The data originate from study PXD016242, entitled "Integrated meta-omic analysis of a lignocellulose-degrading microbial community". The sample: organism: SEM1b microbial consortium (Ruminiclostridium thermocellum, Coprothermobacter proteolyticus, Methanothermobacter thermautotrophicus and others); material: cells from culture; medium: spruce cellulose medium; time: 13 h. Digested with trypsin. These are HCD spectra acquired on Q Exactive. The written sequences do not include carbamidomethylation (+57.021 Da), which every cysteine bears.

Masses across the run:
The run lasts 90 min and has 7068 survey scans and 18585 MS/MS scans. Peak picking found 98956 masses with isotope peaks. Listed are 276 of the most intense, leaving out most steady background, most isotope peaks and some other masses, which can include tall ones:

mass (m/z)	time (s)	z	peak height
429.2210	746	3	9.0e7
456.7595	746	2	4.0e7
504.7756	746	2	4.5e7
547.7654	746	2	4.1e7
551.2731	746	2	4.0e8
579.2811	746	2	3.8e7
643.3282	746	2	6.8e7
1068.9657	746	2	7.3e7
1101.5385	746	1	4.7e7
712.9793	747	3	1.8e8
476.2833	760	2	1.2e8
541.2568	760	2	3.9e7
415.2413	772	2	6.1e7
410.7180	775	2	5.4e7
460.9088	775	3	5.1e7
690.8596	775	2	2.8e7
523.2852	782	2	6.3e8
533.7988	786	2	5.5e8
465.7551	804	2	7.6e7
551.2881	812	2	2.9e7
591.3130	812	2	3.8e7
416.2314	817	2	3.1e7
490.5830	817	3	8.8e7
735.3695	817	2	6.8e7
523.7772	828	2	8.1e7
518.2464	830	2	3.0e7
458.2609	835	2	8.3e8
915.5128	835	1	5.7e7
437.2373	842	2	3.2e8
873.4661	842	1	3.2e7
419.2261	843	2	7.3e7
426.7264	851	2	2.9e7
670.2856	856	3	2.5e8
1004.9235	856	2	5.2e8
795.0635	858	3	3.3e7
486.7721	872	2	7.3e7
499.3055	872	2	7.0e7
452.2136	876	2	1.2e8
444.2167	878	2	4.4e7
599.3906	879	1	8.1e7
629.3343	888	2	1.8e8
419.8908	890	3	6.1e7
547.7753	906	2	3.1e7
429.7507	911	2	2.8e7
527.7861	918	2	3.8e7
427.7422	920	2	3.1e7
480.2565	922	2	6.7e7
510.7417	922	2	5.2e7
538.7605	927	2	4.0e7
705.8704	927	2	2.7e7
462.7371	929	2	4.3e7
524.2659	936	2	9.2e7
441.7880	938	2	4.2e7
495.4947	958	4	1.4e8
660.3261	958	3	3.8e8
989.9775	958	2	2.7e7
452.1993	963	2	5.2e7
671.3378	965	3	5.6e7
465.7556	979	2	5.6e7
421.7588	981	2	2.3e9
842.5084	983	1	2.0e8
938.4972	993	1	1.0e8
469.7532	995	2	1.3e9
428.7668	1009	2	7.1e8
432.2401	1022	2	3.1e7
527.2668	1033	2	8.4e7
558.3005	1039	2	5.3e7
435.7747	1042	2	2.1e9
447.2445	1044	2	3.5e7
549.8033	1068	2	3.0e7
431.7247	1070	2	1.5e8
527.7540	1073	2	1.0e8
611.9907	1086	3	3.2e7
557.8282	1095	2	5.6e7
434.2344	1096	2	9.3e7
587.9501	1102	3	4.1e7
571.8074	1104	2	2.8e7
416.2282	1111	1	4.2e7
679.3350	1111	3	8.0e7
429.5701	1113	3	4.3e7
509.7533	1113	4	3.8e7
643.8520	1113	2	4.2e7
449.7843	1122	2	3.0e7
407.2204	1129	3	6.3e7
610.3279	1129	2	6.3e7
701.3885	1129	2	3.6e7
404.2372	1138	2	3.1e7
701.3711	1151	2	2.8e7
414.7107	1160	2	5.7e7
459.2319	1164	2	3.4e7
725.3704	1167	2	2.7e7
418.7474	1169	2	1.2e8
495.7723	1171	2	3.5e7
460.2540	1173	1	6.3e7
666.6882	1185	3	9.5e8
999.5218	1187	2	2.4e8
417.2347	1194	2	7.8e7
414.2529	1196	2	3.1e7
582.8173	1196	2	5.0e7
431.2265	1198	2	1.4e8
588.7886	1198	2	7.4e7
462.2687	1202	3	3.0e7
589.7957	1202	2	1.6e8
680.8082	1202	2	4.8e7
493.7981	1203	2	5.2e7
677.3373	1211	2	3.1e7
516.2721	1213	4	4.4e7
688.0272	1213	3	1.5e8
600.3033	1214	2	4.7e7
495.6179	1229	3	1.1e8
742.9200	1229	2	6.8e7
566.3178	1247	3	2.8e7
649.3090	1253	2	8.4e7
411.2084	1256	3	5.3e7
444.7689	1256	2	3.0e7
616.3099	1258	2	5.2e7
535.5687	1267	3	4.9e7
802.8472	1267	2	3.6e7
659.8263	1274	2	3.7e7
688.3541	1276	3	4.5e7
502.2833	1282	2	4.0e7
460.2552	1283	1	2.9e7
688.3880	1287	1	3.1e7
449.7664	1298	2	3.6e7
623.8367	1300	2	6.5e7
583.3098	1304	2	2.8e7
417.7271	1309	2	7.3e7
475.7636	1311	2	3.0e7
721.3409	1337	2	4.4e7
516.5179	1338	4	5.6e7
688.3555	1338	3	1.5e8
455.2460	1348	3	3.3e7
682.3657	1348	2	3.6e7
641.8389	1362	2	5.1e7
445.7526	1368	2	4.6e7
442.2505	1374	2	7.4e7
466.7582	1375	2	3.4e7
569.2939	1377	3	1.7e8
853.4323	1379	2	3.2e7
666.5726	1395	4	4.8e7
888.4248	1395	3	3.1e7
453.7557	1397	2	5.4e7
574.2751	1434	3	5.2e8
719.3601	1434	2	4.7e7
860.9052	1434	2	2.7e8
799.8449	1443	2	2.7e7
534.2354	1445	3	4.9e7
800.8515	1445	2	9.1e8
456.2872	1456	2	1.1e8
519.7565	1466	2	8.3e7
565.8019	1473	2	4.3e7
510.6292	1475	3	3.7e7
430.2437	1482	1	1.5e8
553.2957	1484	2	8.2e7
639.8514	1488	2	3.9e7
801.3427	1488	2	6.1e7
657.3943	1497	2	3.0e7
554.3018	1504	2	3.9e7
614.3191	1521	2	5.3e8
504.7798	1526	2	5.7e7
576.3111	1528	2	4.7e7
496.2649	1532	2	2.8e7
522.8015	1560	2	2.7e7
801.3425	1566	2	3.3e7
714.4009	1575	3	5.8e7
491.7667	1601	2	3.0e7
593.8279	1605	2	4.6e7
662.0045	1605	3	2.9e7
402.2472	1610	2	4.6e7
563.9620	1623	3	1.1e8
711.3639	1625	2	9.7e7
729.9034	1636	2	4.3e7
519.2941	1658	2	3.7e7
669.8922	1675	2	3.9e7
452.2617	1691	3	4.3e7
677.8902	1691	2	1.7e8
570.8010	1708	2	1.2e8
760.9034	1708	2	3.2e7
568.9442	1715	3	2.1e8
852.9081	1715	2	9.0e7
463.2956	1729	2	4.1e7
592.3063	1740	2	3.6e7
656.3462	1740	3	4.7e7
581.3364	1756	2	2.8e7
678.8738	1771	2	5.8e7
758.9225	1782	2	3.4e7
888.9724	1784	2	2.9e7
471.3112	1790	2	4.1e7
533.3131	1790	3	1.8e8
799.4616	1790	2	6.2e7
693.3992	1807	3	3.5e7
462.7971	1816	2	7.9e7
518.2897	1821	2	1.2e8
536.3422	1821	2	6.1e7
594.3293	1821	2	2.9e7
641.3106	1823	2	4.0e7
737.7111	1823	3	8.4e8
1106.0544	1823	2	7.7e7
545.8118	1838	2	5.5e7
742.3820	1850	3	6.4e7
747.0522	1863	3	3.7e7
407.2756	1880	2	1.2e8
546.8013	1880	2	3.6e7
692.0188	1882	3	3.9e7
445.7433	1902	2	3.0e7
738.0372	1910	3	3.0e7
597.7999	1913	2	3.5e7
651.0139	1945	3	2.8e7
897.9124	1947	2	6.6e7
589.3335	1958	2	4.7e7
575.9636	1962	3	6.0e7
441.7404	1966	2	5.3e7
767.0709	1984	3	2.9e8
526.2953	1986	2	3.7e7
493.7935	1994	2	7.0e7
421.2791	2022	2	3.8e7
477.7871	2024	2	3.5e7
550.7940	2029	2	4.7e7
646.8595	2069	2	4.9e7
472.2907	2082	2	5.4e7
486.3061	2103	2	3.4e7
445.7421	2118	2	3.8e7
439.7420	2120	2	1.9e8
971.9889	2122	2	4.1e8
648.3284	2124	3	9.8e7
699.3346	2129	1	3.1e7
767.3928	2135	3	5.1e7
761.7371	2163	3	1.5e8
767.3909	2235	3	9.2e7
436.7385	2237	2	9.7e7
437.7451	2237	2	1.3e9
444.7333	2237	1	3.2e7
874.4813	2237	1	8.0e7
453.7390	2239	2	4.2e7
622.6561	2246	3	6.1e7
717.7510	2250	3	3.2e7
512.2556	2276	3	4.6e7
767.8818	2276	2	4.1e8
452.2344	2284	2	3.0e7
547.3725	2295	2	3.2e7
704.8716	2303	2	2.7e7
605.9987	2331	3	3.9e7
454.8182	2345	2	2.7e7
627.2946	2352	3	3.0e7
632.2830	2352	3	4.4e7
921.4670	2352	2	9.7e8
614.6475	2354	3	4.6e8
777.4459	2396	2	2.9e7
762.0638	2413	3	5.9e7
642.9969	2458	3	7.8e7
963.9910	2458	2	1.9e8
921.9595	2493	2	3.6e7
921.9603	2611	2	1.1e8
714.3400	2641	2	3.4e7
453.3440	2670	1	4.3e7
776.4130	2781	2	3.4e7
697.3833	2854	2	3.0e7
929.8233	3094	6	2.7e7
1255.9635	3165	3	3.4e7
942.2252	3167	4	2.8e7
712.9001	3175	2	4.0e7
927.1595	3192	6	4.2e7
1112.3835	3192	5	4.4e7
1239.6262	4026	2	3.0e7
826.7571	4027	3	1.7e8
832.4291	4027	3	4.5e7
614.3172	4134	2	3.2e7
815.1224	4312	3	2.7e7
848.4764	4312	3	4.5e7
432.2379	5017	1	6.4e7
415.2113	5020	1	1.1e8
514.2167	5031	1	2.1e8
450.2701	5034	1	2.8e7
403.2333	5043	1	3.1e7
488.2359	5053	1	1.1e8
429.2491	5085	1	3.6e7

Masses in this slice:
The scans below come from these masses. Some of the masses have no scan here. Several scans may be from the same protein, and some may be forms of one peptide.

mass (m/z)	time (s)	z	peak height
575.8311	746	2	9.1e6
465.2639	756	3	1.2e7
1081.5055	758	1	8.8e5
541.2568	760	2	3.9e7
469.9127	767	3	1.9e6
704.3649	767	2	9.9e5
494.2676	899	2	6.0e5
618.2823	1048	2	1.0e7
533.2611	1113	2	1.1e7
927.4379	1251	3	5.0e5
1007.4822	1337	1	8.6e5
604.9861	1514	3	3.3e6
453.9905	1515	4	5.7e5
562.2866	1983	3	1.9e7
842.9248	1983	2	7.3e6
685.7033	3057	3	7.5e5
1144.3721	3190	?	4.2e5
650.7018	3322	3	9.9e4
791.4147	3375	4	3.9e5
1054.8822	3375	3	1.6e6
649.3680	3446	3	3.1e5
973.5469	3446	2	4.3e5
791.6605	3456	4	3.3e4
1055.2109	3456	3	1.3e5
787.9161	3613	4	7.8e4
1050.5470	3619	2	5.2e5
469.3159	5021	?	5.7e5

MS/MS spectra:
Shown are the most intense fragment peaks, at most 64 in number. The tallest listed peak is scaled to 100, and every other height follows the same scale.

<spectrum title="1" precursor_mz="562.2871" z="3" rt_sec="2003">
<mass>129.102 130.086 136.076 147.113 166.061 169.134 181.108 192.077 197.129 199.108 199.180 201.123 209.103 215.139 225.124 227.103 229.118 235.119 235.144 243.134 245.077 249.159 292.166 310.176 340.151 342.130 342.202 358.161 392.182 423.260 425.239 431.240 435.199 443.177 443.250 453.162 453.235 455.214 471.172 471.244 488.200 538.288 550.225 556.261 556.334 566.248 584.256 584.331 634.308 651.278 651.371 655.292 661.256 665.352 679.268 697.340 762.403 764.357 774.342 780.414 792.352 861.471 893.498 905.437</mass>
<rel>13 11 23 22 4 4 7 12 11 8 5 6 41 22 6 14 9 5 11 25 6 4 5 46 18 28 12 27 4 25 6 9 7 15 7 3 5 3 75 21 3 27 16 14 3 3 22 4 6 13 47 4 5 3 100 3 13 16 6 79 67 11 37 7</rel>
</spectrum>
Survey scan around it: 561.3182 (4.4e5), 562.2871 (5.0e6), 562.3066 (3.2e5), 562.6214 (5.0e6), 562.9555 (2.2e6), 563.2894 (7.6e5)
Assigned peaks:
  147.11 y1
  310.18 y2
  423.26 y3
  538.29 y4
  651.37 y5
  780.41 y6
  893.50 y7
  209.10 b2
  435.20 b4
  550.23 b5
  679.27 b6
  792.35 b7
  905.44 b8
  129.10 y1-H2O
  130.09 y1-NH3
  292.17 y2-H2O
  762.40 y6-H2O
  661.26 b6-H2O
  774.34 b7-H2O
  181.11 a2
  651.28 a6
  764.36 a7
  199.11 int. PE-CO
  201.12 int. LD-CO
  215.14 int. EI-CO
  225.12 int. EI-H2O
  227.10 int. PE
  229.12 int. LD
  235.12 int. HP
  243.13 int. EI
  245.08 int. ED
  340.15 int. DEI-H2O
  342.13 int. PED
  342.20 int. LDL
  358.16 int. DEI
  392.18 int. DLY
  471.17 int. PEDE
  471.24 int. DEII
  584.26 int. PEDEI
  697.34 int. PEDEII
  136.08 immonium Y
Putative IDs: {"AHPEDEIIELDLYK": "very high, 99%"}

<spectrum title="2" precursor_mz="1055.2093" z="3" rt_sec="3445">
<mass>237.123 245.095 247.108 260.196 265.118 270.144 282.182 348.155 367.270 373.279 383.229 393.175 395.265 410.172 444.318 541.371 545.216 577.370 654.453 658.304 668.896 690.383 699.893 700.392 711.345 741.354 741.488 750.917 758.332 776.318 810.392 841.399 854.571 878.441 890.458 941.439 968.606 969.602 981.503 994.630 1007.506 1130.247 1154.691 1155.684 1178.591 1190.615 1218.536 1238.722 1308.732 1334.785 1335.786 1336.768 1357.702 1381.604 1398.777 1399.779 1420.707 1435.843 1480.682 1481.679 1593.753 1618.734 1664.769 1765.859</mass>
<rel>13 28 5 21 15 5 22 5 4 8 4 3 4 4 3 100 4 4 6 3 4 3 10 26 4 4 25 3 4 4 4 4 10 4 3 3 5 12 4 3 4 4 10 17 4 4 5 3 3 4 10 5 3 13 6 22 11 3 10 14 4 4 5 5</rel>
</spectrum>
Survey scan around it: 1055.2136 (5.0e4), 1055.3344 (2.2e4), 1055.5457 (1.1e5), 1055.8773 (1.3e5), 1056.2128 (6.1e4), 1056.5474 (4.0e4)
Assigned peaks:
  260.20 y2
  373.28 y3
  444.32 y4
  541.37 y5
  654.45 y6
  741.49 y7
  854.57 y8
  968.61 y9
  1154.69 y10
  1398.78 y12
  699.89 y12^2
  265.12 b2
  1218.54 b10
  1381.60 b11
  1480.68 b12
  1593.75 b13
  1664.77 b14
  1334.79 y12-CH4SO
  247.11 b2-H2O
  410.17 b3-H2O
  237.12 a2
  245.10 int. PM[+15.9949]
  270.14 int. ATP
  282.18 int. IPA
  348.16 int. Q[+0.9840]FA
  383.23 int. IATP
  395.27 int. IPAI
  545.22 int. PM[+15.9949]WN
  658.30 int. PM[+15.9949]WNL
  1481.68 b12 13C
Putative IDs: {"YTYQ[+0.9840]FAEADKYVIATPM[+15.9949]WNLSIPAILK": "high, 90%"}

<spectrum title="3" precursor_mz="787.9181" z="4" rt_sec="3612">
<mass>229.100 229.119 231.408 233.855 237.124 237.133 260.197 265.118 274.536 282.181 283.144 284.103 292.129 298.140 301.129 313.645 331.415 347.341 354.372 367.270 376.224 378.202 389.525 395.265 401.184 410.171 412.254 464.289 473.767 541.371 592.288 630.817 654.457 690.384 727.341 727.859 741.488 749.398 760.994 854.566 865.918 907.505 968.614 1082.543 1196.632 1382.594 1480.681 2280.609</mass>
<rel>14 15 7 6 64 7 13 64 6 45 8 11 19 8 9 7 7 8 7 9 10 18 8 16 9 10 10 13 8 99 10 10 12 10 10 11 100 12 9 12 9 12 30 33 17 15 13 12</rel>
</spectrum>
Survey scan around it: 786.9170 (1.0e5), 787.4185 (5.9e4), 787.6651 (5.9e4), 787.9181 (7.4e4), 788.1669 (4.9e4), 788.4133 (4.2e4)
Assigned peaks:
  260.20 y2
  541.37 y5
  654.46 y6
  741.49 y7
  854.57 y8
  968.61 y9
  265.12 b2
  410.17 b3-H2O
  237.12 a2
  229.10 int. PM
  282.18 int. IPA
  292.13 int. YQ
  301.13 int. WN
  376.22 int. YVI
  395.27 int. IPAI
  401.18 int. ATPM
Putative IDs: {"YTYQFAEADKYVIATPMWNLSIPAILK at M+2": "high, 85%"}

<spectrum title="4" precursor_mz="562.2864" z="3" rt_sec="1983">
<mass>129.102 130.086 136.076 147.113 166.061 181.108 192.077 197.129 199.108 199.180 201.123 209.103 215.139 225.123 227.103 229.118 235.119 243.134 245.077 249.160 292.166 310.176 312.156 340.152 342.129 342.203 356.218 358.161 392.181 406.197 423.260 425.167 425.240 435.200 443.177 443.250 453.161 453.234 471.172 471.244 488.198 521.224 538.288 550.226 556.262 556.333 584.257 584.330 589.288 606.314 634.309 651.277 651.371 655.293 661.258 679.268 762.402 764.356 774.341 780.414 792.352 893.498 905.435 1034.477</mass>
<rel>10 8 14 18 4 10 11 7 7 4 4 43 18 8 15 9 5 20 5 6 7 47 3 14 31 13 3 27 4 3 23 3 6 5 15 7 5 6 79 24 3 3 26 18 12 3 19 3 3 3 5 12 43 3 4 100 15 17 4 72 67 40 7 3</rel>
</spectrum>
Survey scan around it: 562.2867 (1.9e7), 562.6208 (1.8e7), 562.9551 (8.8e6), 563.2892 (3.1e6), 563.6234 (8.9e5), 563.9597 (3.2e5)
Same precursor as scan 1 and at about the same time. The peaks in common include scan 1's b8, y1, y2, y3, y4, y5, y6 and y7.
Assigned peaks:
  147.11 y1
  310.18 y2
  423.26 y3
  538.29 y4
  651.37 y5
  780.41 y6
  893.50 y7
  209.10 b2
  435.20 b4
  550.23 b5
  679.27 b6
  792.35 b7
  905.44 b8
  1034.48 b9
  129.10 y1-H2O
  130.09 y1-NH3
  292.17 y2-H2O
  762.40 y6-H2O
  661.26 b6-H2O
  774.34 b7-H2O
  181.11 a2
  651.28 a6
  764.36 a7
  199.11 int. PE-CO
  201.12 int. LD-CO
  215.14 int. EI-CO
  225.12 int. EI-H2O
  227.10 int. PE
  229.12 int. LD
  235.12 int. HP
  243.13 int. EI
  245.08 int. ED
  340.15 int. DEI-H2O
  342.13 int. PED
  342.20 int. LDL
  356.22 int. EII
  358.16 int. DEI
  392.18 int. DLY
  471.17 int. PEDE
  471.24 int. DEII
  584.26 int. PEDEI
  136.08 immonium Y
Putative IDs: {"AHPEDEIIELDLYK": "very high, 99%"}

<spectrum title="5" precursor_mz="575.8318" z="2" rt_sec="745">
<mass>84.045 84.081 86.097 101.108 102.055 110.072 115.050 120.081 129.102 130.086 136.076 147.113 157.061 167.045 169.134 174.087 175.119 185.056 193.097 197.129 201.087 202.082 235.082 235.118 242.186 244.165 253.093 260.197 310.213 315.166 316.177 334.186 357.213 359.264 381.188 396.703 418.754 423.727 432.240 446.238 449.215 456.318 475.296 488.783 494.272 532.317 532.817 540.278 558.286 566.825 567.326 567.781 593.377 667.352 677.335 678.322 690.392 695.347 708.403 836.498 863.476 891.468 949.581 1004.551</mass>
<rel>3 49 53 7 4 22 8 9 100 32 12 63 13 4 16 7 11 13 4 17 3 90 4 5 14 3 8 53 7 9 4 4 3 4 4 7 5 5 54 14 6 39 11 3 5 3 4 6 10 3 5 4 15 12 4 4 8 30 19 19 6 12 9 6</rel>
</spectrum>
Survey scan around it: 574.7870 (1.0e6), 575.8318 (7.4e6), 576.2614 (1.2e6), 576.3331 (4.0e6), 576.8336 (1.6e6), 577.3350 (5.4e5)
Assigned peaks:
  147.11 y1
  260.20 y2
  359.26 y3
  456.32 y4
  593.38 y5
  708.40 y6
  836.50 y7
  418.75 y7^2
  949.58 y8
  475.30 y8^2
  532.32 y9^2
  202.08 b2
  315.17 b3
  558.29 b5
  695.35 b6
  396.70 b7^2
  891.47 b8
  446.24 b8^2
  1004.55 b9
  129.10 y1-H2O
  130.09 y1-NH3
  242.19 y2-H2O
  690.39 y6-H2O
  185.06 b2-NH3
  540.28 b5-H2O
  677.34 b6-H2O
  678.32 b6-NH3
  174.09 a2
  667.35 a6
  863.48 a8
  566.83 p-H2O^2
  169.13 int. PV-CO
  197.13 int. PV
  235.12 int. HP
  253.09 int. DH
  310.21 int. PVL
  334.19 int. HPV
  357.21 int. LKD
  381.19 int. KDH
  449.22 int. DHPV
  494.27 int. LKDH
  84.08 immonium K-NH3
  86.10 immonium L/I
  101.11 immonium K
  110.07 immonium H
  532.82 y9^2 13C
Putative IDs: {"SNLKDHPVLK": "very high, 99%"}

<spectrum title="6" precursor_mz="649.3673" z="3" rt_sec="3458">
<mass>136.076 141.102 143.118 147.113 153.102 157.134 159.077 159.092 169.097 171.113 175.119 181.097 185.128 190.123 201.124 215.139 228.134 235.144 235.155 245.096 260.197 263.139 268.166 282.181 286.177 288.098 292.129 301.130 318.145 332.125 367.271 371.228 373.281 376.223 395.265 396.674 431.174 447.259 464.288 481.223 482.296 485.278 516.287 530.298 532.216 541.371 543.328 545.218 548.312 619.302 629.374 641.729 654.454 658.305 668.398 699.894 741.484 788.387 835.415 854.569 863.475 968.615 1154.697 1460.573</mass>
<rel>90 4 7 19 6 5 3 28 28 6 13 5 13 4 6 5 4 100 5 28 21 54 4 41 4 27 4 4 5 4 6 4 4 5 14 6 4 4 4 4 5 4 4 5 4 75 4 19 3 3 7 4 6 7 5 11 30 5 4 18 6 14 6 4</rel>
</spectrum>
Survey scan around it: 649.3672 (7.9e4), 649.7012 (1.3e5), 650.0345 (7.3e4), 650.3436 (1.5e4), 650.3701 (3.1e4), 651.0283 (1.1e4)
Relative to scan 2, the neutral mass is about 1217.53 Da lighter. The peaks in common include scan 2's y3, y5, y6, y7, y8, y9, y10 and y12^2. Shifted by that mass: that scan's b13 to 376.22 (b3 here).
Assigned peaks:
  147.11 y1
  260.20 y2
  373.28 y3
  541.37 y5
  654.45 y6
  741.48 y7
  854.57 y8
  968.62 y9
  1154.70 y10
  699.89 y12^2
  263.14 b2
  376.22 b3
  447.26 b4
  548.31 b5
  530.30 b5-H2O
  235.14 a2
  141.10 int. PA-CO
  157.13 int. IA-CO
  169.10 int. PA
  185.13 int. IA
  201.12 int. LS
  228.13 int. NL
  245.10 int. PM[+15.9949]
  268.17 int. IAT-H2O
  282.18 int. IPA
  286.18 int. IAT
  301.13 int. WN
  395.27 int. IPAI
  431.17 int. PM[+15.9949]W
  545.22 int. PM[+15.9949]WN
  658.31 int. PM[+15.9949]WNL
  136.08 immonium Y
  159.09 immonium W
Putative IDs: {"YVIATPM[+15.9949]WNLSIPAILK": "very high, 99%"}

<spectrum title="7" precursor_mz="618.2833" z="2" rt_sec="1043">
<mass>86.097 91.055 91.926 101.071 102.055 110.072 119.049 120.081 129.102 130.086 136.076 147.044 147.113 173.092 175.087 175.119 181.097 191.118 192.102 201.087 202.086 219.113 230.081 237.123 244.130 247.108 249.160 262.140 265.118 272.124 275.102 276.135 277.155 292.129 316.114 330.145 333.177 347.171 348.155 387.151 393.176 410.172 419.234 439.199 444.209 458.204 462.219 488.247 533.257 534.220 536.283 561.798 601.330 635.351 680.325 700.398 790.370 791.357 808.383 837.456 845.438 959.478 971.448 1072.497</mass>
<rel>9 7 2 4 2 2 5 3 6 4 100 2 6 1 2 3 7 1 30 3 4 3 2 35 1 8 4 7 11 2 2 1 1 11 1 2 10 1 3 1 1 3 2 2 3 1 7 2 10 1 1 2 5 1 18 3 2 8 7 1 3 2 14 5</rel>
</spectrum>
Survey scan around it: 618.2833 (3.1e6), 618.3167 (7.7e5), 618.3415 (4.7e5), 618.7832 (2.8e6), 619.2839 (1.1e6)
Assigned peaks:
  147.11 y1
  262.14 y2
  333.18 y3
  462.22 y4
  533.26 y5
  680.33 y6
  808.38 y7
  971.45 y8
  1072.50 y9
  265.12 b2
  129.10 y1-H2O
  130.09 y1-NH3
  244.13 y2-H2O
  444.21 y4-H2O
  790.37 y7-H2O
  791.36 y7-NH3
  247.11 b2-H2O
  410.17 b3-H2O
  237.12 a2
  173.09 int. AE-CO
  191.12 int. FA-CO
  201.09 int. AE
  219.11 int. FA
  272.12 int. AEA
  276.14 int. QF
  292.13 int. YQ
  316.11 int. EAD
  330.15 int. FAE-H2O
  347.17 int. QFA
  348.16 int. FAE
  387.15 int. AEAD
  393.18 int. TYQ
  439.20 int. YQF
  101.07 immonium Q
  102.06 immonium E
  120.08 immonium F
  136.08 immonium Y
Putative IDs: {"YTYQFAEADK": "very high, 99%"}

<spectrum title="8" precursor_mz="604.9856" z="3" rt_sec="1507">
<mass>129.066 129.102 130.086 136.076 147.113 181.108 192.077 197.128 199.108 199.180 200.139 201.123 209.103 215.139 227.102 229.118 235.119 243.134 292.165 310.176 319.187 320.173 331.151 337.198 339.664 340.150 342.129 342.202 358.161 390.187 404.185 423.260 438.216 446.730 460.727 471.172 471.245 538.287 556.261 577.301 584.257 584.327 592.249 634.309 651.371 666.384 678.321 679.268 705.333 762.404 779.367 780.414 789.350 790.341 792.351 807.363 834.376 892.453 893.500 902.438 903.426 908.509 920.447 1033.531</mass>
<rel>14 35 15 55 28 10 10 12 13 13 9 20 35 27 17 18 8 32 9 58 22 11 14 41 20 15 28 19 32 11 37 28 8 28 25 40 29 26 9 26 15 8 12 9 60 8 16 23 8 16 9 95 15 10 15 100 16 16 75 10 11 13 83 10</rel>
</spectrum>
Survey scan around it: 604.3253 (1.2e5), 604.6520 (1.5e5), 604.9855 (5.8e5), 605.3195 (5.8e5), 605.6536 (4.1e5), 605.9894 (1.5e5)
Against scan 1, this peptide measures about 128.10 Da heavier. The peaks in common include scan 1's y1, y2, y3, y4, y5, y6 and y7. Moved by the same mass: scan 1's b2 to 337.20 (b3 here), b5 to 678.32 (b6 here), b6 to 807.36 (b7 here), b7 to 920.45 (b8 here), b8 to 1033.53 (b9 here).
Assigned peaks:
  147.11 y1
  310.18 y2
  423.26 y3
  538.29 y4
  651.37 y5
  780.41 y6
  893.50 y7
  200.14 b2
  337.20 b3
  678.32 b6
  339.66 b6^2
  807.36 b7
  404.19 b7^2
  920.45 b8
  460.73 b8^2
  1033.53 b9
  129.10 y1-H2O
  130.09 y1-NH3
  292.17 y2-H2O
  762.40 y6-H2O
  319.19 b3-H2O
  320.17 b3-NH3
  331.15 b6-NH3^2
  789.35 b7-H2O
  790.34 b7-NH3
  902.44 b8-H2O
  903.43 b8-NH3
  779.37 a7
  892.45 a8
  181.11 int. AH-CO
  199.11 int. PE-CO
  201.12 int. LD-CO
  209.10 int. AH
  215.14 int. EI-CO
  227.10 int. PE
  229.12 int. LD
  235.12 int. HP
  243.13 int. EI
  340.15 int. DEI-H2O
  342.13 int. PED
  342.20 int. LDL
  358.16 int. DEI
  471.17 int. PEDE
  471.25 int. DEII
  584.26 int. PEDEI
  136.08 immonium Y
Putative IDs: {"KAHPEDEIIELDLYK": "very high, 99%"}

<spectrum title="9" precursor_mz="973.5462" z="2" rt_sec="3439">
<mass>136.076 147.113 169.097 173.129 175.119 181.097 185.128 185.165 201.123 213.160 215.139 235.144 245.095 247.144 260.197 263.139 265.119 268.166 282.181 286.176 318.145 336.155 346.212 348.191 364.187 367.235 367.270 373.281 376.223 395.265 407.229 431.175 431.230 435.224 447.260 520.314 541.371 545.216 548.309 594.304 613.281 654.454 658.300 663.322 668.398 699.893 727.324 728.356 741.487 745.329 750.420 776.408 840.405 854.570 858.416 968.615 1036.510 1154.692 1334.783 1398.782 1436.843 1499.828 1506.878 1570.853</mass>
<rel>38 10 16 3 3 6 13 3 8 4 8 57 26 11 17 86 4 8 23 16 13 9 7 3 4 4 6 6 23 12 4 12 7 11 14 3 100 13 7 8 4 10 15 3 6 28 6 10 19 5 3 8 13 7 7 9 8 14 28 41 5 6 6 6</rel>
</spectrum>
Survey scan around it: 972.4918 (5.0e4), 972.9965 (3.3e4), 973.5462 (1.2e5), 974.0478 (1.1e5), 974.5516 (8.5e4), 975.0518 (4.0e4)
The same neutral mass as scan 6, in a different charge state and at about the same time. Shared peaks include that scan's y3, y5, y6, y7, y8, y9, y10 and y12^2.
Assigned peaks:
  147.11 y1
  260.20 y2
  373.28 y3
  541.37 y5
  654.45 y6
  741.49 y7
  854.57 y8
  968.62 y9
  1154.69 y10
  1398.78 y12
  699.89 y12^2
  1499.83 y13
  750.42 y13^2
  1570.85 y14
  263.14 b2
  376.22 b3
  447.26 b4
  548.31 b5
  1334.78 y12-CH4SO
  235.14 a2
  520.31 a5
  169.10 int. PA
  173.13 int. LS-CO
  185.13 int. IA
  185.17 int. VI-CO
  201.12 int. LS
  213.16 int. VI
  245.10 int. PM[+15.9949]
  268.17 int. IAT-H2O
  282.18 int. IPA
  286.18 int. IAT
  395.27 int. IPAI
  431.18 int. PM[+15.9949]W
  545.22 int. PM[+15.9949]WN
  658.30 int. PM[+15.9949]WNL
  745.33 int. PM[+15.9949]WNLS
  136.08 immonium Y
Putative IDs: {"YVIATPM[+15.9949]WNLSIPAILK": "very high, 99%"}

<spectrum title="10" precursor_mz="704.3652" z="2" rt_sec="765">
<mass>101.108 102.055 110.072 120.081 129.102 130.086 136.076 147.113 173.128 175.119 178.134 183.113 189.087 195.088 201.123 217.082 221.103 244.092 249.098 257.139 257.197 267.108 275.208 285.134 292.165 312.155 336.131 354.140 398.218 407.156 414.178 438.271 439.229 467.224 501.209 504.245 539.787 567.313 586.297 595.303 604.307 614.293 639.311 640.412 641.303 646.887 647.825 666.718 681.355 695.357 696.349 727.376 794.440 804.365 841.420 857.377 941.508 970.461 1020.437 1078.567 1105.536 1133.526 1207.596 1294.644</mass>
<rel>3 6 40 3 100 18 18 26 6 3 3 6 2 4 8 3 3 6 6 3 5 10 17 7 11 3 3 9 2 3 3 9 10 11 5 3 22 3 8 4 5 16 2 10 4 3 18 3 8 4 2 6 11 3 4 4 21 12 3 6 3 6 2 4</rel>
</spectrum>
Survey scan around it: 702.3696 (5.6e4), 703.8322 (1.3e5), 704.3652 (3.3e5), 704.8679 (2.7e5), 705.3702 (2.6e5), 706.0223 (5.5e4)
Assigned peaks:
  147.11 y1
  275.21 y2
  438.27 y3
  567.31 y4
  681.36 y5
  794.44 y6
  941.51 y7
  1078.57 y8
  539.79 y8^2
  604.31 y9^2
  1294.64 y10
  647.83 y10^2
  201.12 b2
  467.22 b4
  614.29 b5
  727.38 b6
  841.42 b7
  970.46 b8
  1133.53 b9
  129.10 y1-H2O
  130.09 y1-NH3
  257.20 y2-H2O
  595.30 y9-H2O^2
  639.31 y10-NH3^2
  183.11 b2-H2O
  312.16 b3-H2O
  173.13 a2
  439.23 a4
  586.30 a5
  1105.54 a9
  695.36 p-H2O^2
  189.09 int. SE-CO
  217.08 int. SE
  244.09 int. NE
  249.10 int. EH-H2O
  257.14 int. HF-CO
  267.11 int. EH
  285.13 int. HF
  292.17 int. YK
  336.13 int. SEH-H2O
  354.14 int. SEH
  398.22 int. HFI
  407.16 int. NEY
  414.18 int. EHF
  501.21 int. SEHF
  504.25 int. FINE
  101.11 immonium K
  102.06 immonium E
  110.07 immonium H
  120.08 immonium F
  136.08 immonium Y
Putative IDs: {"ISEHFINEYKK": "very high, 99%"}

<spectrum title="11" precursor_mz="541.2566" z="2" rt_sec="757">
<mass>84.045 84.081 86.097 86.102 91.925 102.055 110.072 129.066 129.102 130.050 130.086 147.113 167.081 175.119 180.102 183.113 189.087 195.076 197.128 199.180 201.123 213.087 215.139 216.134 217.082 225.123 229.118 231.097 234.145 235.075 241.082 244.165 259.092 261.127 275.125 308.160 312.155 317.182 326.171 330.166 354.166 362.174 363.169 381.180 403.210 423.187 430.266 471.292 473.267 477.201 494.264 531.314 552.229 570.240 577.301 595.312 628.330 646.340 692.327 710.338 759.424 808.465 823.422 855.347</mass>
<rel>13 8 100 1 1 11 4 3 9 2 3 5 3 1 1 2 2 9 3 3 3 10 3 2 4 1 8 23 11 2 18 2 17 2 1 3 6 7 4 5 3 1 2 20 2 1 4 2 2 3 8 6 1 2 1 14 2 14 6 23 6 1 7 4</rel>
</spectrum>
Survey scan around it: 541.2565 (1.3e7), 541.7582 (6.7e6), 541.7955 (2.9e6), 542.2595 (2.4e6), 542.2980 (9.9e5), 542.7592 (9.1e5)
Assigned peaks:
  147.11 y1
  234.15 y2
  381.18 y3
  494.26 y4
  595.31 y5
  710.34 y6
  823.42 y7
  259.09 b2
  129.10 y1-H2O
  130.09 y1-NH3
  216.13 y2-H2O
  317.18 y3-CH4SO
  363.17 y3-H2O
  430.27 y4-CH4SO
  531.31 y5-CH4SO
  577.30 y5-H2O
  646.34 y6-CH4SO
  692.33 y6-H2O
  759.42 y7-CH4SO
  403.21 y7-H2O^2
  241.08 b2-H2O
  354.17 b3-H2O
  570.24 b5-H2O
  102.06 a1
  231.10 a2
  189.09 int. N[+0.9840]T-CO
  197.13 int. TI-H2O
  201.12 int. IN[+0.9840]-CO
  215.14 int. TI
  217.08 int. N[+0.9840]T
  229.12 int. IN[+0.9840]
  235.08 int. M[+15.9949]S
  261.13 int. IM[+15.9949]
  312.16 int. IN[+0.9840]T-H2O
  330.17 int. IN[+0.9840]T
  362.17 int. TIM[+15.9949]
  477.20 int. N[+0.9840]TIM[+15.9949]
  84.05 immonium E-H2O
  84.08 immonium K-NH3
  86.10 immonium L/I
Putative IDs: {"EEIN[+0.9840]TIM[+15.9949]SK": "very high, 99%"}

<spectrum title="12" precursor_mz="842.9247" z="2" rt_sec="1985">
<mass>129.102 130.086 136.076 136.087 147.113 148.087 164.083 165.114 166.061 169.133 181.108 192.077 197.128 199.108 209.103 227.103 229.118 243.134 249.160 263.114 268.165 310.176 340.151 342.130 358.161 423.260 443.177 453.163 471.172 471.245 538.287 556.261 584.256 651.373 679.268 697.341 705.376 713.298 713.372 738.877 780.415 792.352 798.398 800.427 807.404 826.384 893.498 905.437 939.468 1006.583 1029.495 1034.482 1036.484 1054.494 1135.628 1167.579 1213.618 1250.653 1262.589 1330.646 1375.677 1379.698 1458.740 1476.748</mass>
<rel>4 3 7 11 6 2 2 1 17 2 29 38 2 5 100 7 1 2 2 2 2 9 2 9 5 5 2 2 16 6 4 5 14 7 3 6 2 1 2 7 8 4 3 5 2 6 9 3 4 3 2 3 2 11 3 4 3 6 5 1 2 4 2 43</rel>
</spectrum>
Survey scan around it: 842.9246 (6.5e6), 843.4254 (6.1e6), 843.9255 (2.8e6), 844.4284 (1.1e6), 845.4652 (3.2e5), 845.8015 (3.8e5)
Same neutral mass as scan 4, at another charge and at about the same time. The peaks in common include that scan's b9, y1, y2, y3, y4, y5, y6 and y7.
Assigned peaks:
  147.11 y1
  310.18 y2
  423.26 y3
  538.29 y4
  651.37 y5
  780.42 y6
  893.50 y7
  1006.58 y8
  1135.63 y9
  1250.65 y10
  1379.70 y11
  1476.75 y12
  738.88 y12^2
  807.40 y13^2
  209.10 b2
  679.27 b6
  792.35 b7
  905.44 b8
  1034.48 b9
  1262.59 b11
  1375.68 b12
  129.10 y1-H2O
  130.09 y1-NH3
  1458.74 y12-H2O
  798.40 y13-H2O^2
  181.11 a2
  199.11 int. PE-CO
  227.10 int. PE
  229.12 int. LD
  243.13 int. EI
  340.15 int. DEI-H2O
  342.13 int. PED
  358.16 int. DEI
  471.17 int. PEDE
  471.25 int. DEII
  584.26 int. PEDEI
  697.34 int. PEDEII
  136.08 immonium Y
Putative IDs: {"AHPEDEIIELDLYK": "very high, 99%"}

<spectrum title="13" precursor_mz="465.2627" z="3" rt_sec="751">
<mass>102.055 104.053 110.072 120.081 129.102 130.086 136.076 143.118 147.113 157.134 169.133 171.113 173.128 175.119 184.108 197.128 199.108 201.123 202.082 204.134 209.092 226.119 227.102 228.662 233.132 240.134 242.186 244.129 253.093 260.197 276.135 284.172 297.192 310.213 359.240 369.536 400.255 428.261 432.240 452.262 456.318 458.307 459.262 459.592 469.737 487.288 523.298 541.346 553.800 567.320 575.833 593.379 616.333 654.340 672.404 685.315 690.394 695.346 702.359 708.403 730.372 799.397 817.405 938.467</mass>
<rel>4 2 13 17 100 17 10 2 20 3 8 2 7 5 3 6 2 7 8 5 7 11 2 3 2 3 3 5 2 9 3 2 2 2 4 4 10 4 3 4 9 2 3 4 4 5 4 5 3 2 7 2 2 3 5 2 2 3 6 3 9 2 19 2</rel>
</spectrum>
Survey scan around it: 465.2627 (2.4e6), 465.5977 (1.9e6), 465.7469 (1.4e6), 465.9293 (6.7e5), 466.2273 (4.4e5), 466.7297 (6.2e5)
Compared with scan 5, the neutral mass is about 243.12 Da heavier. Recurring here: that scan's y1, y2, y4, y5 and y6. Shifted by that mass: that scan's b6 to 938.47 (b8 here).
Assigned peaks:
  147.11 y1
  260.20 y2
  456.32 y4
  228.66 y4^2
  593.38 y5
  297.19 y5^2
  708.40 y6
  575.83 y10^2
  244.13 b2
  938.47 b8
  469.74 b8^2
  129.10 y1-H2O
  130.09 y1-NH3
  242.19 y2-H2O
  690.39 y6-H2O
  567.32 y10-NH3^2
  226.12 b2-H2O
  227.10 b2-NH3
  459.26 p-H2O^3
  459.59 p-NH3^3
  310.21 int. PVL
  110.07 immonium H
Putative IDs: {"DKSNLKDHPVLK": "high, 90%"}

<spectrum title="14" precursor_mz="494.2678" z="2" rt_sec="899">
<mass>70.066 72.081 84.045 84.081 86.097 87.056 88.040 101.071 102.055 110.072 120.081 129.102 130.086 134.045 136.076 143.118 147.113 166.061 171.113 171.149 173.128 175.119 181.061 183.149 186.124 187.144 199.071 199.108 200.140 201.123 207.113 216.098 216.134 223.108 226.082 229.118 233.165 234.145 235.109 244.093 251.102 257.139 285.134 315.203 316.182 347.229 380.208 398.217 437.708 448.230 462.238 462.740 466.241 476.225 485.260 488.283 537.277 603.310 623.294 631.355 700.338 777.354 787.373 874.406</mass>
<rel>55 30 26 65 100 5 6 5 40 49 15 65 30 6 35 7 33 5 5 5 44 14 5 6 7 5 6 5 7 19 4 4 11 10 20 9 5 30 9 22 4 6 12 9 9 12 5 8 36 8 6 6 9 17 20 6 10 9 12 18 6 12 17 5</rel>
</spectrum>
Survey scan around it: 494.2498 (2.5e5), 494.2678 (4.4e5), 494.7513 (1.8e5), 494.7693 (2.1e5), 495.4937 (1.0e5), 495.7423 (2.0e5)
Assigned peaks:
  147.11 y1
  234.15 y2
  347.23 y3
  631.36 y5
  316.18 y5^2
  244.09 b2
  129.10 y1-H2O
  130.09 y1-NH3
  216.13 y2-H2O
  226.08 b2-H2O
  476.23 b4-H2O
  623.29 b5-H2O
  102.06 a1
  216.10 a2
  485.26 p-H2O^2
  173.13 int. LS-CO
  201.12 int. LS
  257.14 int. HF-CO
  285.13 int. HF
  398.22 int. IHF
  84.05 immonium E-H2O
  84.08 immonium K-NH3
  86.10 immonium L/I
  87.06 immonium N
  110.07 immonium H
  120.08 immonium F
Putative IDs: {"ENIHFLSK": "moderate, 80%"}

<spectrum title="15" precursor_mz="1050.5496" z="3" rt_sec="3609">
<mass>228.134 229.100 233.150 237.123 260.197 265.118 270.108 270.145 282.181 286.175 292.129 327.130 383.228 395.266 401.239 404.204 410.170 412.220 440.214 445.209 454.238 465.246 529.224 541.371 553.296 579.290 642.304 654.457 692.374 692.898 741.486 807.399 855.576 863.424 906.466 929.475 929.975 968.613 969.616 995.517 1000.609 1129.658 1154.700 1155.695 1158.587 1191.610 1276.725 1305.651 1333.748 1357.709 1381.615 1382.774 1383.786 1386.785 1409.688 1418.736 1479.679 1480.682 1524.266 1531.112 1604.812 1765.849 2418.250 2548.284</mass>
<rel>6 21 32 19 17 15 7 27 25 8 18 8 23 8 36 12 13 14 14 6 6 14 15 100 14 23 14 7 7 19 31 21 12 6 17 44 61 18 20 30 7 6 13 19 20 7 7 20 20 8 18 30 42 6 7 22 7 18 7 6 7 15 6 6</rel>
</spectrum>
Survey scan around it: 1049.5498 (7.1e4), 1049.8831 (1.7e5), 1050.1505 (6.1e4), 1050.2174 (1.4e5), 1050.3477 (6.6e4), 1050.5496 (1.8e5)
Assigned peaks:
  260.20 y2
  541.37 y5
  654.46 y6
  741.49 y7
  968.61 y9
  1154.70 y10
  1382.77 y12
  265.12 b2
  1479.68 b12
  410.17 b3-H2O
  237.12 a2
  270.15 int. ATP
  282.18 int. IPA
  286.18 int. IAT
  383.23 int. IATP
  395.27 int. IPAI
  529.22 int. PMWN
  642.30 int. PMWNL
  969.62 y9 13C
  1155.70 y10 13C
  1383.79 y12 13C
  1480.68 b12 13C
Putative IDs: {"YTYQFAEADKYVIATPMWNLSIPAILK at M+3": "moderate, 80%", "YTYQ[+0.9840]FAEADKYVIATPMWNLSIPAILK at M+2": "very low, 10%"}
Either deamidation, or the instrument picked a heavier isotope.

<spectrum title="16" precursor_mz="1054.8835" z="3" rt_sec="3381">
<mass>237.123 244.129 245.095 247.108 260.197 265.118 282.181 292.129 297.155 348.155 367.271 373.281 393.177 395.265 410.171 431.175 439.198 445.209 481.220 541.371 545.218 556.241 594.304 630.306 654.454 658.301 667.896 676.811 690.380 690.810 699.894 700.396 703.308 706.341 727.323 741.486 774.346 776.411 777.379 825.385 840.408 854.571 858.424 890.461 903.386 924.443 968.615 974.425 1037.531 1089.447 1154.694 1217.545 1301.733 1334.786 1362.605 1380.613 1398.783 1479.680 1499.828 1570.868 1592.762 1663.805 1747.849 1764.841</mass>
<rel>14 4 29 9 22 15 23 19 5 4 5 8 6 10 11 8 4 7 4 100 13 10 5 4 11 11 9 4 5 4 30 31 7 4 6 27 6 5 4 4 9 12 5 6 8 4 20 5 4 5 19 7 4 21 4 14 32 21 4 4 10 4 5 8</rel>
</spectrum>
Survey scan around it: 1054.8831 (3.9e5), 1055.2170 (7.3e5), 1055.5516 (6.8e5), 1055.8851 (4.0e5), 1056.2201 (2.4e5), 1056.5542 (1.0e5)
Relative to scan 2, this peptide measures about 0.98 Da lighter. The peaks in common include scan 2's y5, y6, y7, y8, y9, y10, y12 and y12^2. Moved by the same mass: that scan's b10 to 1217.55, b11 to 1380.61, b12 to 1479.68, b13 to 1592.76, b14 to 1663.81.
Assigned peaks:
  260.20 y2
  373.28 y3
  541.37 y5
  654.45 y6
  741.49 y7
  854.57 y8
  968.62 y9
  1154.69 y10
  1301.73 y11
  1398.78 y12
  699.89 y12^2
  1499.83 y13
  1570.87 y14
  265.12 b2
  556.24 b4
  703.31 b5
  774.35 b6
  903.39 b7
  974.43 b8
  1089.45 b9
  1217.55 b10
  1380.61 b11
  690.81 b11^2
  1479.68 b12
  1592.76 b13
  1663.81 b14
  1764.84 b15
  1334.79 y12-CH4SO
  667.90 y12-CH4SO^2
  247.11 b2-H2O
  410.17 b3-H2O
  1362.61 b11-H2O
  237.12 a2
  244.13 int. DK
  245.10 int. PM[+15.9949]
  282.18 int. IPA
  292.13 int. YQ
  348.16 int. FAE
  393.18 int. TYQ
  395.27 int. IPAI
  431.18 int. PM[+15.9949]W
  439.20 int. YQF
  545.22 int. PM[+15.9949]WN
  658.30 int. PM[+15.9949]WNL
  700.40 y12^2 13C
Putative IDs: {"YTYQFAEADKYVIATPM[+15.9949]WNLSIPAILK": "very high, 99%"}

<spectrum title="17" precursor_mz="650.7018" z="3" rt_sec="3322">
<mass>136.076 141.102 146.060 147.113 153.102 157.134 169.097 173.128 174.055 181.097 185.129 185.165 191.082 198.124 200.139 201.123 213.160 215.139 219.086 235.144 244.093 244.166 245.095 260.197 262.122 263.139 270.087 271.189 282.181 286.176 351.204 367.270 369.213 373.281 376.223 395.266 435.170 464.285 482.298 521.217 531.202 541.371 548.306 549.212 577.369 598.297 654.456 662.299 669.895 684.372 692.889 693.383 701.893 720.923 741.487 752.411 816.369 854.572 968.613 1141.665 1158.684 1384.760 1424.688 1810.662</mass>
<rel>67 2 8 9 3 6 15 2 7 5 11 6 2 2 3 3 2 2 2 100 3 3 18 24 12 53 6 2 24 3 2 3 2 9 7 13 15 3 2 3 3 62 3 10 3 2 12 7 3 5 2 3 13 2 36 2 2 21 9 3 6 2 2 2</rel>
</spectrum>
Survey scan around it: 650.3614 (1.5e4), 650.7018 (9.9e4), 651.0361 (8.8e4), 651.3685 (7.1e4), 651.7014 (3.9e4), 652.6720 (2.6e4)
Relative to scan 6, the neutral mass is about 4.00 Da heavier. Recurring here: scan 6's y1, y2, y3, y5, y6, y7, y8 and y9. Shifted by that mass, divided by the ion's charge: scan 6's y10 to 1158.68, y12^2 to 701.89.
Assigned peaks:
  147.11 y1
  260.20 y2
  373.28 y3
  541.37 y5
  271.19 y5^2
  654.46 y6
  741.49 y7
  854.57 y8
  968.61 y9
  1158.68 y10
  701.89 y12^2
  752.41 y13^2
  263.14 b2
  376.22 b3
  548.31 b5
  1141.67 y10-NH3
  1384.76 y12-H2O
  669.90 y12-CH4SO^2
  692.89 y12-H2O^2
  693.38 y12-NH3^2
  235.14 a2
  141.10 int. PA-CO
  157.13 int. IA-CO
  169.10 int. PA
  173.13 int. LS-CO
  185.13 int. IA
  185.17 int. VI-CO
  201.12 int. LS
  213.16 int. VI
  245.10 int. PM[+15.9949]
  282.18 int. IPA
  286.18 int. IAT
  369.21 int. SIPA
  395.27 int. IPAI
  435.17 int. PM[+15.9949]W[+3.9949]
  549.21 int. PM[+15.9949]W[+3.9949]N
  662.30 int. PM[+15.9949]W[+3.9949]NL
  136.08 immonium Y
Putative IDs: {"YVIATPM[+15.9949]W[+3.9949]NLSIPAILK": "high, 90%"}

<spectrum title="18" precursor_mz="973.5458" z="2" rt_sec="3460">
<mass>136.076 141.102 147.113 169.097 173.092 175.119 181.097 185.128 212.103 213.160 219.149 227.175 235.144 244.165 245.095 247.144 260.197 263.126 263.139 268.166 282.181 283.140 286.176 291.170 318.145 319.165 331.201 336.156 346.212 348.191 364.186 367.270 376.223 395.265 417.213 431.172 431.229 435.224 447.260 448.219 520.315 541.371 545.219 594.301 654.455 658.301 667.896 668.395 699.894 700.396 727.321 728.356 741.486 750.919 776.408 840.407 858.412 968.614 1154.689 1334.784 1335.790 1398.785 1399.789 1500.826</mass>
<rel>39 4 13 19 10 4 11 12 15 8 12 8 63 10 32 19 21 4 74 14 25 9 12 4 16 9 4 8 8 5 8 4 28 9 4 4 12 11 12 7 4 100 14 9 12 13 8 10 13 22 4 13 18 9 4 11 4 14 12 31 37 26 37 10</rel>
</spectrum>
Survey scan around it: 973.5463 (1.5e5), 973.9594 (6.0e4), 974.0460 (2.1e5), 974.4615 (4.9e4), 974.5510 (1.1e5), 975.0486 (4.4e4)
The same precursor as scan 9 and at about the same time. Recurring here: scan 9's y2, y5, y6, y7, y9, y10, y12 and y12^2.
Assigned peaks:
  147.11 y1
  260.20 y2
  541.37 y5
  654.46 y6
  741.49 y7
  968.61 y9
  1154.69 y10
  1398.79 y12
  699.89 y12^2
  263.14 b2
  376.22 b3
  447.26 b4
  1334.78 y12-CH4SO
  667.90 y12-CH4SO^2
  235.14 a2
  141.10 int. PA-CO
  169.10 int. PA
  173.09 int. AT
  185.13 int. IA
  213.16 int. VI
  227.18 int. IL
  245.10 int. PM[+15.9949]
  268.17 int. IAT-H2O
  282.18 int. IPA
  286.18 int. IAT
  395.27 int. IPAI
  431.17 int. PM[+15.9949]W
  545.22 int. PM[+15.9949]WN
  658.30 int. PM[+15.9949]WNL
  136.08 immonium Y
  668.40 y12-CH4SO^2 13C
  1335.79 y12-CH4SO 13C
  1399.79 y12 13C
Putative IDs: {"YVIATPM[+15.9949]WNLSIPAILK": "very high, 99%"}

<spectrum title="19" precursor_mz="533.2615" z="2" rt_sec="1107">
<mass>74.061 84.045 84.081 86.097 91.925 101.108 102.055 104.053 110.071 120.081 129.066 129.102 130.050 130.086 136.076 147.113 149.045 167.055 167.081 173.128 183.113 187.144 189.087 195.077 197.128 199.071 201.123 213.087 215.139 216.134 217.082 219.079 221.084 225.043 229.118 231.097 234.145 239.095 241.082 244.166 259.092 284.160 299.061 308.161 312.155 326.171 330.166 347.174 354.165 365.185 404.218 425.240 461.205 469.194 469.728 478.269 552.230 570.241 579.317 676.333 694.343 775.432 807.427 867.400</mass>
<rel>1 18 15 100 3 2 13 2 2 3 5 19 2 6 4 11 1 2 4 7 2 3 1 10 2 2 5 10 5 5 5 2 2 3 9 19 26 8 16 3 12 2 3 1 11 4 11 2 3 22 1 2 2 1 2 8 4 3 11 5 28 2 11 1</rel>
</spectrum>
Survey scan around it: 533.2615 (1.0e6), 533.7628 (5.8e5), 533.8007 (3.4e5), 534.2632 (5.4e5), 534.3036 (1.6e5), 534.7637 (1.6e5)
Relative to scan 11, the neutral mass is about 15.99 Da lighter. Recurring here: that scan's b2, y1 and y2. Moved by the same mass: that scan's y3 to 365.19, y4 to 478.27, y5 to 579.32, y6 to 694.34, y7 to 807.43.
Assigned peaks:
  147.11 y1
  234.15 y2
  365.19 y3
  478.27 y4
  579.32 y5
  694.34 y6
  807.43 y7
  404.22 y7^2
  259.09 b2
  129.10 y1-H2O
  130.09 y1-NH3
  216.13 y2-H2O
  347.17 y3-H2O
  676.33 y6-H2O
  241.08 b2-H2O
  354.17 b3-H2O
  469.19 b4-H2O
  570.24 b5-H2O
  102.06 a1
  231.10 a2
  187.14 int. TI-CO
  189.09 int. N[+0.9840]T-CO
  197.13 int. TI-H2O
  199.07 int. N[+0.9840]T-H2O
  201.12 int. IN[+0.9840]-CO
  215.14 int. TI
  217.08 int. N[+0.9840]T
  219.08 int. MS
  229.12 int. IN[+0.9840]
  312.16 int. IN[+0.9840]T-H2O
  330.17 int. IN[+0.9840]T
  461.21 int. N[+0.9840]TIM
  74.06 immonium T
  84.05 immonium E-H2O
  84.08 immonium K-NH3
  86.10 immonium L/I
  101.11 immonium K
  104.05 immonium M
Putative IDs: {"EEIN[+0.9840]TIMSK": "very high, 99%"}

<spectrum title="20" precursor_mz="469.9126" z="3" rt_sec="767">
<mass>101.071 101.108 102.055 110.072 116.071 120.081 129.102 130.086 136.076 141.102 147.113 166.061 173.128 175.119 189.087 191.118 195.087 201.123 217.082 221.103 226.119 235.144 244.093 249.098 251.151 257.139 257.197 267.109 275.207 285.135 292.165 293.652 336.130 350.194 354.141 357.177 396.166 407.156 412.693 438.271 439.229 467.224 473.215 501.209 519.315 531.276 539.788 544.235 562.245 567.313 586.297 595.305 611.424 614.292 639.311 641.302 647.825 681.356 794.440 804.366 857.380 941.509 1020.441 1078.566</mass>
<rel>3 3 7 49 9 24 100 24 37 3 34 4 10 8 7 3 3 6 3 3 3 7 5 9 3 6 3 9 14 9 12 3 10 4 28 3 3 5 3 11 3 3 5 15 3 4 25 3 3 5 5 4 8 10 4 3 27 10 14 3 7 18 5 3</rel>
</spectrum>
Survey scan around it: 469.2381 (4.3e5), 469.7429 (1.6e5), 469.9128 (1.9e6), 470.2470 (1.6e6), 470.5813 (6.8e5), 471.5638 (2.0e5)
Same neutral mass as scan 10, in a different charge state and at about the same time. Recurring here: that scan's y3, y4, y5, y6, y7, y8, y8^2 and y10^2.
Assigned peaks:
  147.11 y1
  275.21 y2
  438.27 y3
  567.31 y4
  681.36 y5
  794.44 y6
  941.51 y7
  1078.57 y8
  539.79 y8^2
  647.83 y10^2
  201.12 b2
  467.22 b4
  614.29 b5
  129.10 y1-H2O
  130.09 y1-NH3
  257.20 y2-H2O
  531.28 y8-NH3^2
  595.31 y9-H2O^2
  639.31 y10-NH3^2
  173.13 a2
  439.23 a4
  586.30 a5
  189.09 int. SE-CO
  217.08 int. SE
  244.09 int. NE
  249.10 int. EH-H2O
  257.14 int. HF-CO
  267.11 int. EH
  285.14 int. HF
  292.17 int. YK
  336.13 int. SEH-H2O
  354.14 int. SEH
  357.18 int. INE
  407.16 int. NEY
  501.21 int. SEHF
  101.11 immonium K
  102.06 immonium E
  110.07 immonium H
  120.08 immonium F
  136.08 immonium Y
Putative IDs: {"ISEHFINEYKK": "very high, 99%"}

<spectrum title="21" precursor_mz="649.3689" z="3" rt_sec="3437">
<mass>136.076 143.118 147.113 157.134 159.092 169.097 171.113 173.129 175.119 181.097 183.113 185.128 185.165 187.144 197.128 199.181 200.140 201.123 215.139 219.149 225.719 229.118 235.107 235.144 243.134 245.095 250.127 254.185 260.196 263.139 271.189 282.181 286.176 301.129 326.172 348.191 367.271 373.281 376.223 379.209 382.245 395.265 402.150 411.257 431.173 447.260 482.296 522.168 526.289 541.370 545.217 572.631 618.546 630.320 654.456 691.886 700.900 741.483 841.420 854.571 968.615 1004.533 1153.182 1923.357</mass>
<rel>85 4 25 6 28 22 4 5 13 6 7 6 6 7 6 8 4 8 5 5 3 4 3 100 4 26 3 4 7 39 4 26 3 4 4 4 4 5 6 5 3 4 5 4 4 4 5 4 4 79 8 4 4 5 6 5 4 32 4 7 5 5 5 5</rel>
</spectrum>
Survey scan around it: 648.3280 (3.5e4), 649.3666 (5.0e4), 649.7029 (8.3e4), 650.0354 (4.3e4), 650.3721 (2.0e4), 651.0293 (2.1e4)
Same precursor as scan 6 and at about the same time. Shared peaks include scan 6's y1, y2, y3, y5, y6, y7, y8 and y9.
Assigned peaks:
  147.11 y1
  260.20 y2
  373.28 y3
  187.14 y3^2
  541.37 y5
  271.19 y5^2
  654.46 y6
  741.48 y7
  854.57 y8
  968.62 y9
  263.14 b2
  376.22 b3
  447.26 b4
  235.14 a2
  157.13 int. IA-CO
  169.10 int. PA
  173.13 int. LS-CO
  183.11 int. LS-H2O
  185.13 int. IA
  201.12 int. LS
  245.10 int. PM[+15.9949]
  282.18 int. IPA
  286.18 int. IAT
  301.13 int. WN
  395.27 int. IPAI
  411.26 int. LSIP
  431.17 int. PM[+15.9949]W
  545.22 int. PM[+15.9949]WN
  136.08 immonium Y
  159.09 immonium W
Putative IDs: {"YVIATPM[+15.9949]WNLSIPAILK": "very high, 99%"}

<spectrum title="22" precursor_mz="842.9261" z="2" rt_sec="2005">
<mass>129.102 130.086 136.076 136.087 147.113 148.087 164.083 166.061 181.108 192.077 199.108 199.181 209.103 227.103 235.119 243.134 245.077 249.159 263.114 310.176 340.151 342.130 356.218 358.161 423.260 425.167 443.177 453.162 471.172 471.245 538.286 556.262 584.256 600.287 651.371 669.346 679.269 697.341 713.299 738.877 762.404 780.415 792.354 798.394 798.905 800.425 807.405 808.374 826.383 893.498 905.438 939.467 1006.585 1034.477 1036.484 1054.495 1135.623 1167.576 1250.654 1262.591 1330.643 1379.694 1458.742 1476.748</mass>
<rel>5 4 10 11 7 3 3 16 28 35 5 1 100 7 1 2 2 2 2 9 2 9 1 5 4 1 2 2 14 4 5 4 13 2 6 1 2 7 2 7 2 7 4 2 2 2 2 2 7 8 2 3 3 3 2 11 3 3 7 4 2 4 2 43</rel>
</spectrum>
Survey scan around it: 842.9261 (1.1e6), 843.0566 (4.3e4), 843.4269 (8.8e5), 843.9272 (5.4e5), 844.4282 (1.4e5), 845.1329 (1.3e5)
Same neutral mass as scan 4, in a different charge state and at about the same time. The peaks in common include scan 4's b9, y1, y2, y3, y4, y5, y6 and y7.
Assigned peaks:
  147.11 y1
  310.18 y2
  423.26 y3
  538.29 y4
  651.37 y5
  780.42 y6
  893.50 y7
  1006.59 y8
  1135.62 y9
  1250.65 y10
  1379.69 y11
  1476.75 y12
  738.88 y12^2
  807.41 y13^2
  209.10 b2
  679.27 b6
  792.35 b7
  905.44 b8
  1034.48 b9
  1262.59 b11
  129.10 y1-H2O
  130.09 y1-NH3
  762.40 y6-H2O
  1458.74 y12-H2O
  798.39 y13-H2O^2
  181.11 a2
  199.11 int. PE-CO
  227.10 int. PE
  235.12 int. HP
  243.13 int. EI
  245.08 int. ED
  340.15 int. DEI-H2O
  342.13 int. PED
  356.22 int. EII
  358.16 int. DEI
  471.17 int. PEDE
  471.25 int. DEII
  584.26 int. PEDEI
  697.34 int. PEDEII
  136.08 immonium Y
Putative IDs: {"AHPEDEIIELDLYK": "very high, 99%"}

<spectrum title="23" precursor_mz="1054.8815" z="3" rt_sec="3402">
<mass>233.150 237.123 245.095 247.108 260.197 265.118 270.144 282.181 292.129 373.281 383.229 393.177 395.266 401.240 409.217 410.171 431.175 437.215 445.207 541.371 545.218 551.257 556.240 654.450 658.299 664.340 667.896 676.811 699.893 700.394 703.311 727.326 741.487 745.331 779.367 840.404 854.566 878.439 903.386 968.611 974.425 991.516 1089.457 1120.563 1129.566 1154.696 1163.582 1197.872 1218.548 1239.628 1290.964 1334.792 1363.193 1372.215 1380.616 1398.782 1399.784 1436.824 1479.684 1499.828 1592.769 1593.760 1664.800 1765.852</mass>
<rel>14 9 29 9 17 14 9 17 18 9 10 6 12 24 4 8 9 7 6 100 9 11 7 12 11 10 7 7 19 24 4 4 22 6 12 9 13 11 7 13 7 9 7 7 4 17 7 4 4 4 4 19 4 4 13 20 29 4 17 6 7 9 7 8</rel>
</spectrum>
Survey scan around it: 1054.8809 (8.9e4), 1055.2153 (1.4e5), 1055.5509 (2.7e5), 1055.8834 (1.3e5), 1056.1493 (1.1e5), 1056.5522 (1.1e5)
Same precursor as scan 16 and at about the same time. Recurring here: that scan's y6, y7, y8, y9, y10, y12, y12^2 and y13.
Assigned peaks:
  260.20 y2
  373.28 y3
  541.37 y5
  654.45 y6
  741.49 y7
  854.57 y8
  968.61 y9
  1154.70 y10
  1398.78 y12
  699.89 y12^2
  1499.83 y13
  265.12 b2
  556.24 b4
  703.31 b5
  903.39 b7
  974.43 b8
  1089.46 b9
  1380.62 b11
  1479.68 b12
  1592.77 b13
  667.90 y12-CH4SO^2
  247.11 b2-H2O
  410.17 b3-H2O
  237.12 a2
  245.10 int. PM[+15.9949]
  270.14 int. ATP
  282.18 int. IPA
  292.13 int. YQ
  383.23 int. IATP
  393.18 int. TYQ
  395.27 int. IPAI
  431.18 int. PM[+15.9949]W
  545.22 int. PM[+15.9949]WN
  658.30 int. PM[+15.9949]WNL
  745.33 int. PM[+15.9949]WNLS
  700.39 y12^2 13C
  1399.78 y12 13C
  1593.76 b13 13C
Putative IDs: {"YTYQFAEADKYVIATPM[+15.9949]WNLSIPAILK": "very high, 99%"}

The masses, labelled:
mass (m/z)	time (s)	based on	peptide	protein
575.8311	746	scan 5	SNLKDHPVLK	azoR
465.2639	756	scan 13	DKSNLKDHPVLK	azoR
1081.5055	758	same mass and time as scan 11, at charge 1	EEIN[+0.9840]TIM[+15.9949]SK	azoR
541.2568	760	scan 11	EEIN[+0.9840]TIM[+15.9949]SK	azoR
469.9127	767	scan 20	ISEHFINEYKK	azoR
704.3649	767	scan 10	ISEHFINEYKK	azoR
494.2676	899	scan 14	ENIHFLSK (uncertain)	azoR, if the peptide is right
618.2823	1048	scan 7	YTYQFAEADK	azoR
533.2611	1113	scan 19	EEIN[+0.9840]TIMSK	azoR
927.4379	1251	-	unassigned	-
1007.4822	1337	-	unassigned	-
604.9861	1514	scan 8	KAHPEDEIIELDLYK	azoR
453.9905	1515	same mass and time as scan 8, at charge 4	KAHPEDEIIELDLYK	azoR
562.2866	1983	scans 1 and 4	AHPEDEIIELDLYK	azoR
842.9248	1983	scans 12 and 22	AHPEDEIIELDLYK	azoR
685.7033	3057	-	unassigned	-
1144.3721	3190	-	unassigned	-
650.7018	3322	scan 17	YVIATPM[+15.9949]W[+3.9949]NLSIPAILK	azoR
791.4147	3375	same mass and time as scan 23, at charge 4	YTYQFAEADKYVIATPM[+15.9949]WNLSIPAILK	azoR
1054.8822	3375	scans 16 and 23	YTYQFAEADKYVIATPM[+15.9949]WNLSIPAILK	azoR
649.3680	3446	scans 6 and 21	YVIATPM[+15.9949]WNLSIPAILK	azoR
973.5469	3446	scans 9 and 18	YVIATPM[+15.9949]WNLSIPAILK	azoR
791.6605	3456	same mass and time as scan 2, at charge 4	YTYQ[+0.9840]FAEADKYVIATPM[+15.9949]WNLSIPAILK	azoR
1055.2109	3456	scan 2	YTYQ[+0.9840]FAEADKYVIATPM[+15.9949]WNLSIPAILK	azoR
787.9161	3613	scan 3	YTYQFAEADKYVIATPMWNLSIPAILK at M+2	azoR
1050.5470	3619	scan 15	YTYQFAEADKYVIATPMWNLSIPAILK at M+3 (uncertain)	azoR
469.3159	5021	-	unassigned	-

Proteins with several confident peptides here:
- Scans 1, 2, 3, 4, 5, 6, 7, 8, 9, 10, 11, 12, 13, 15, 16, 17, 18, 19, 20, 21, 22 and 23: 9 peptides of FMN-dependent NADH:quinone oxidoreductase (azoR, B5Y659, Coprothermobacter proteolyticus). These scans cover residues 22-46 and 55-102 of its 201 residues. Scan 14 may belong here too.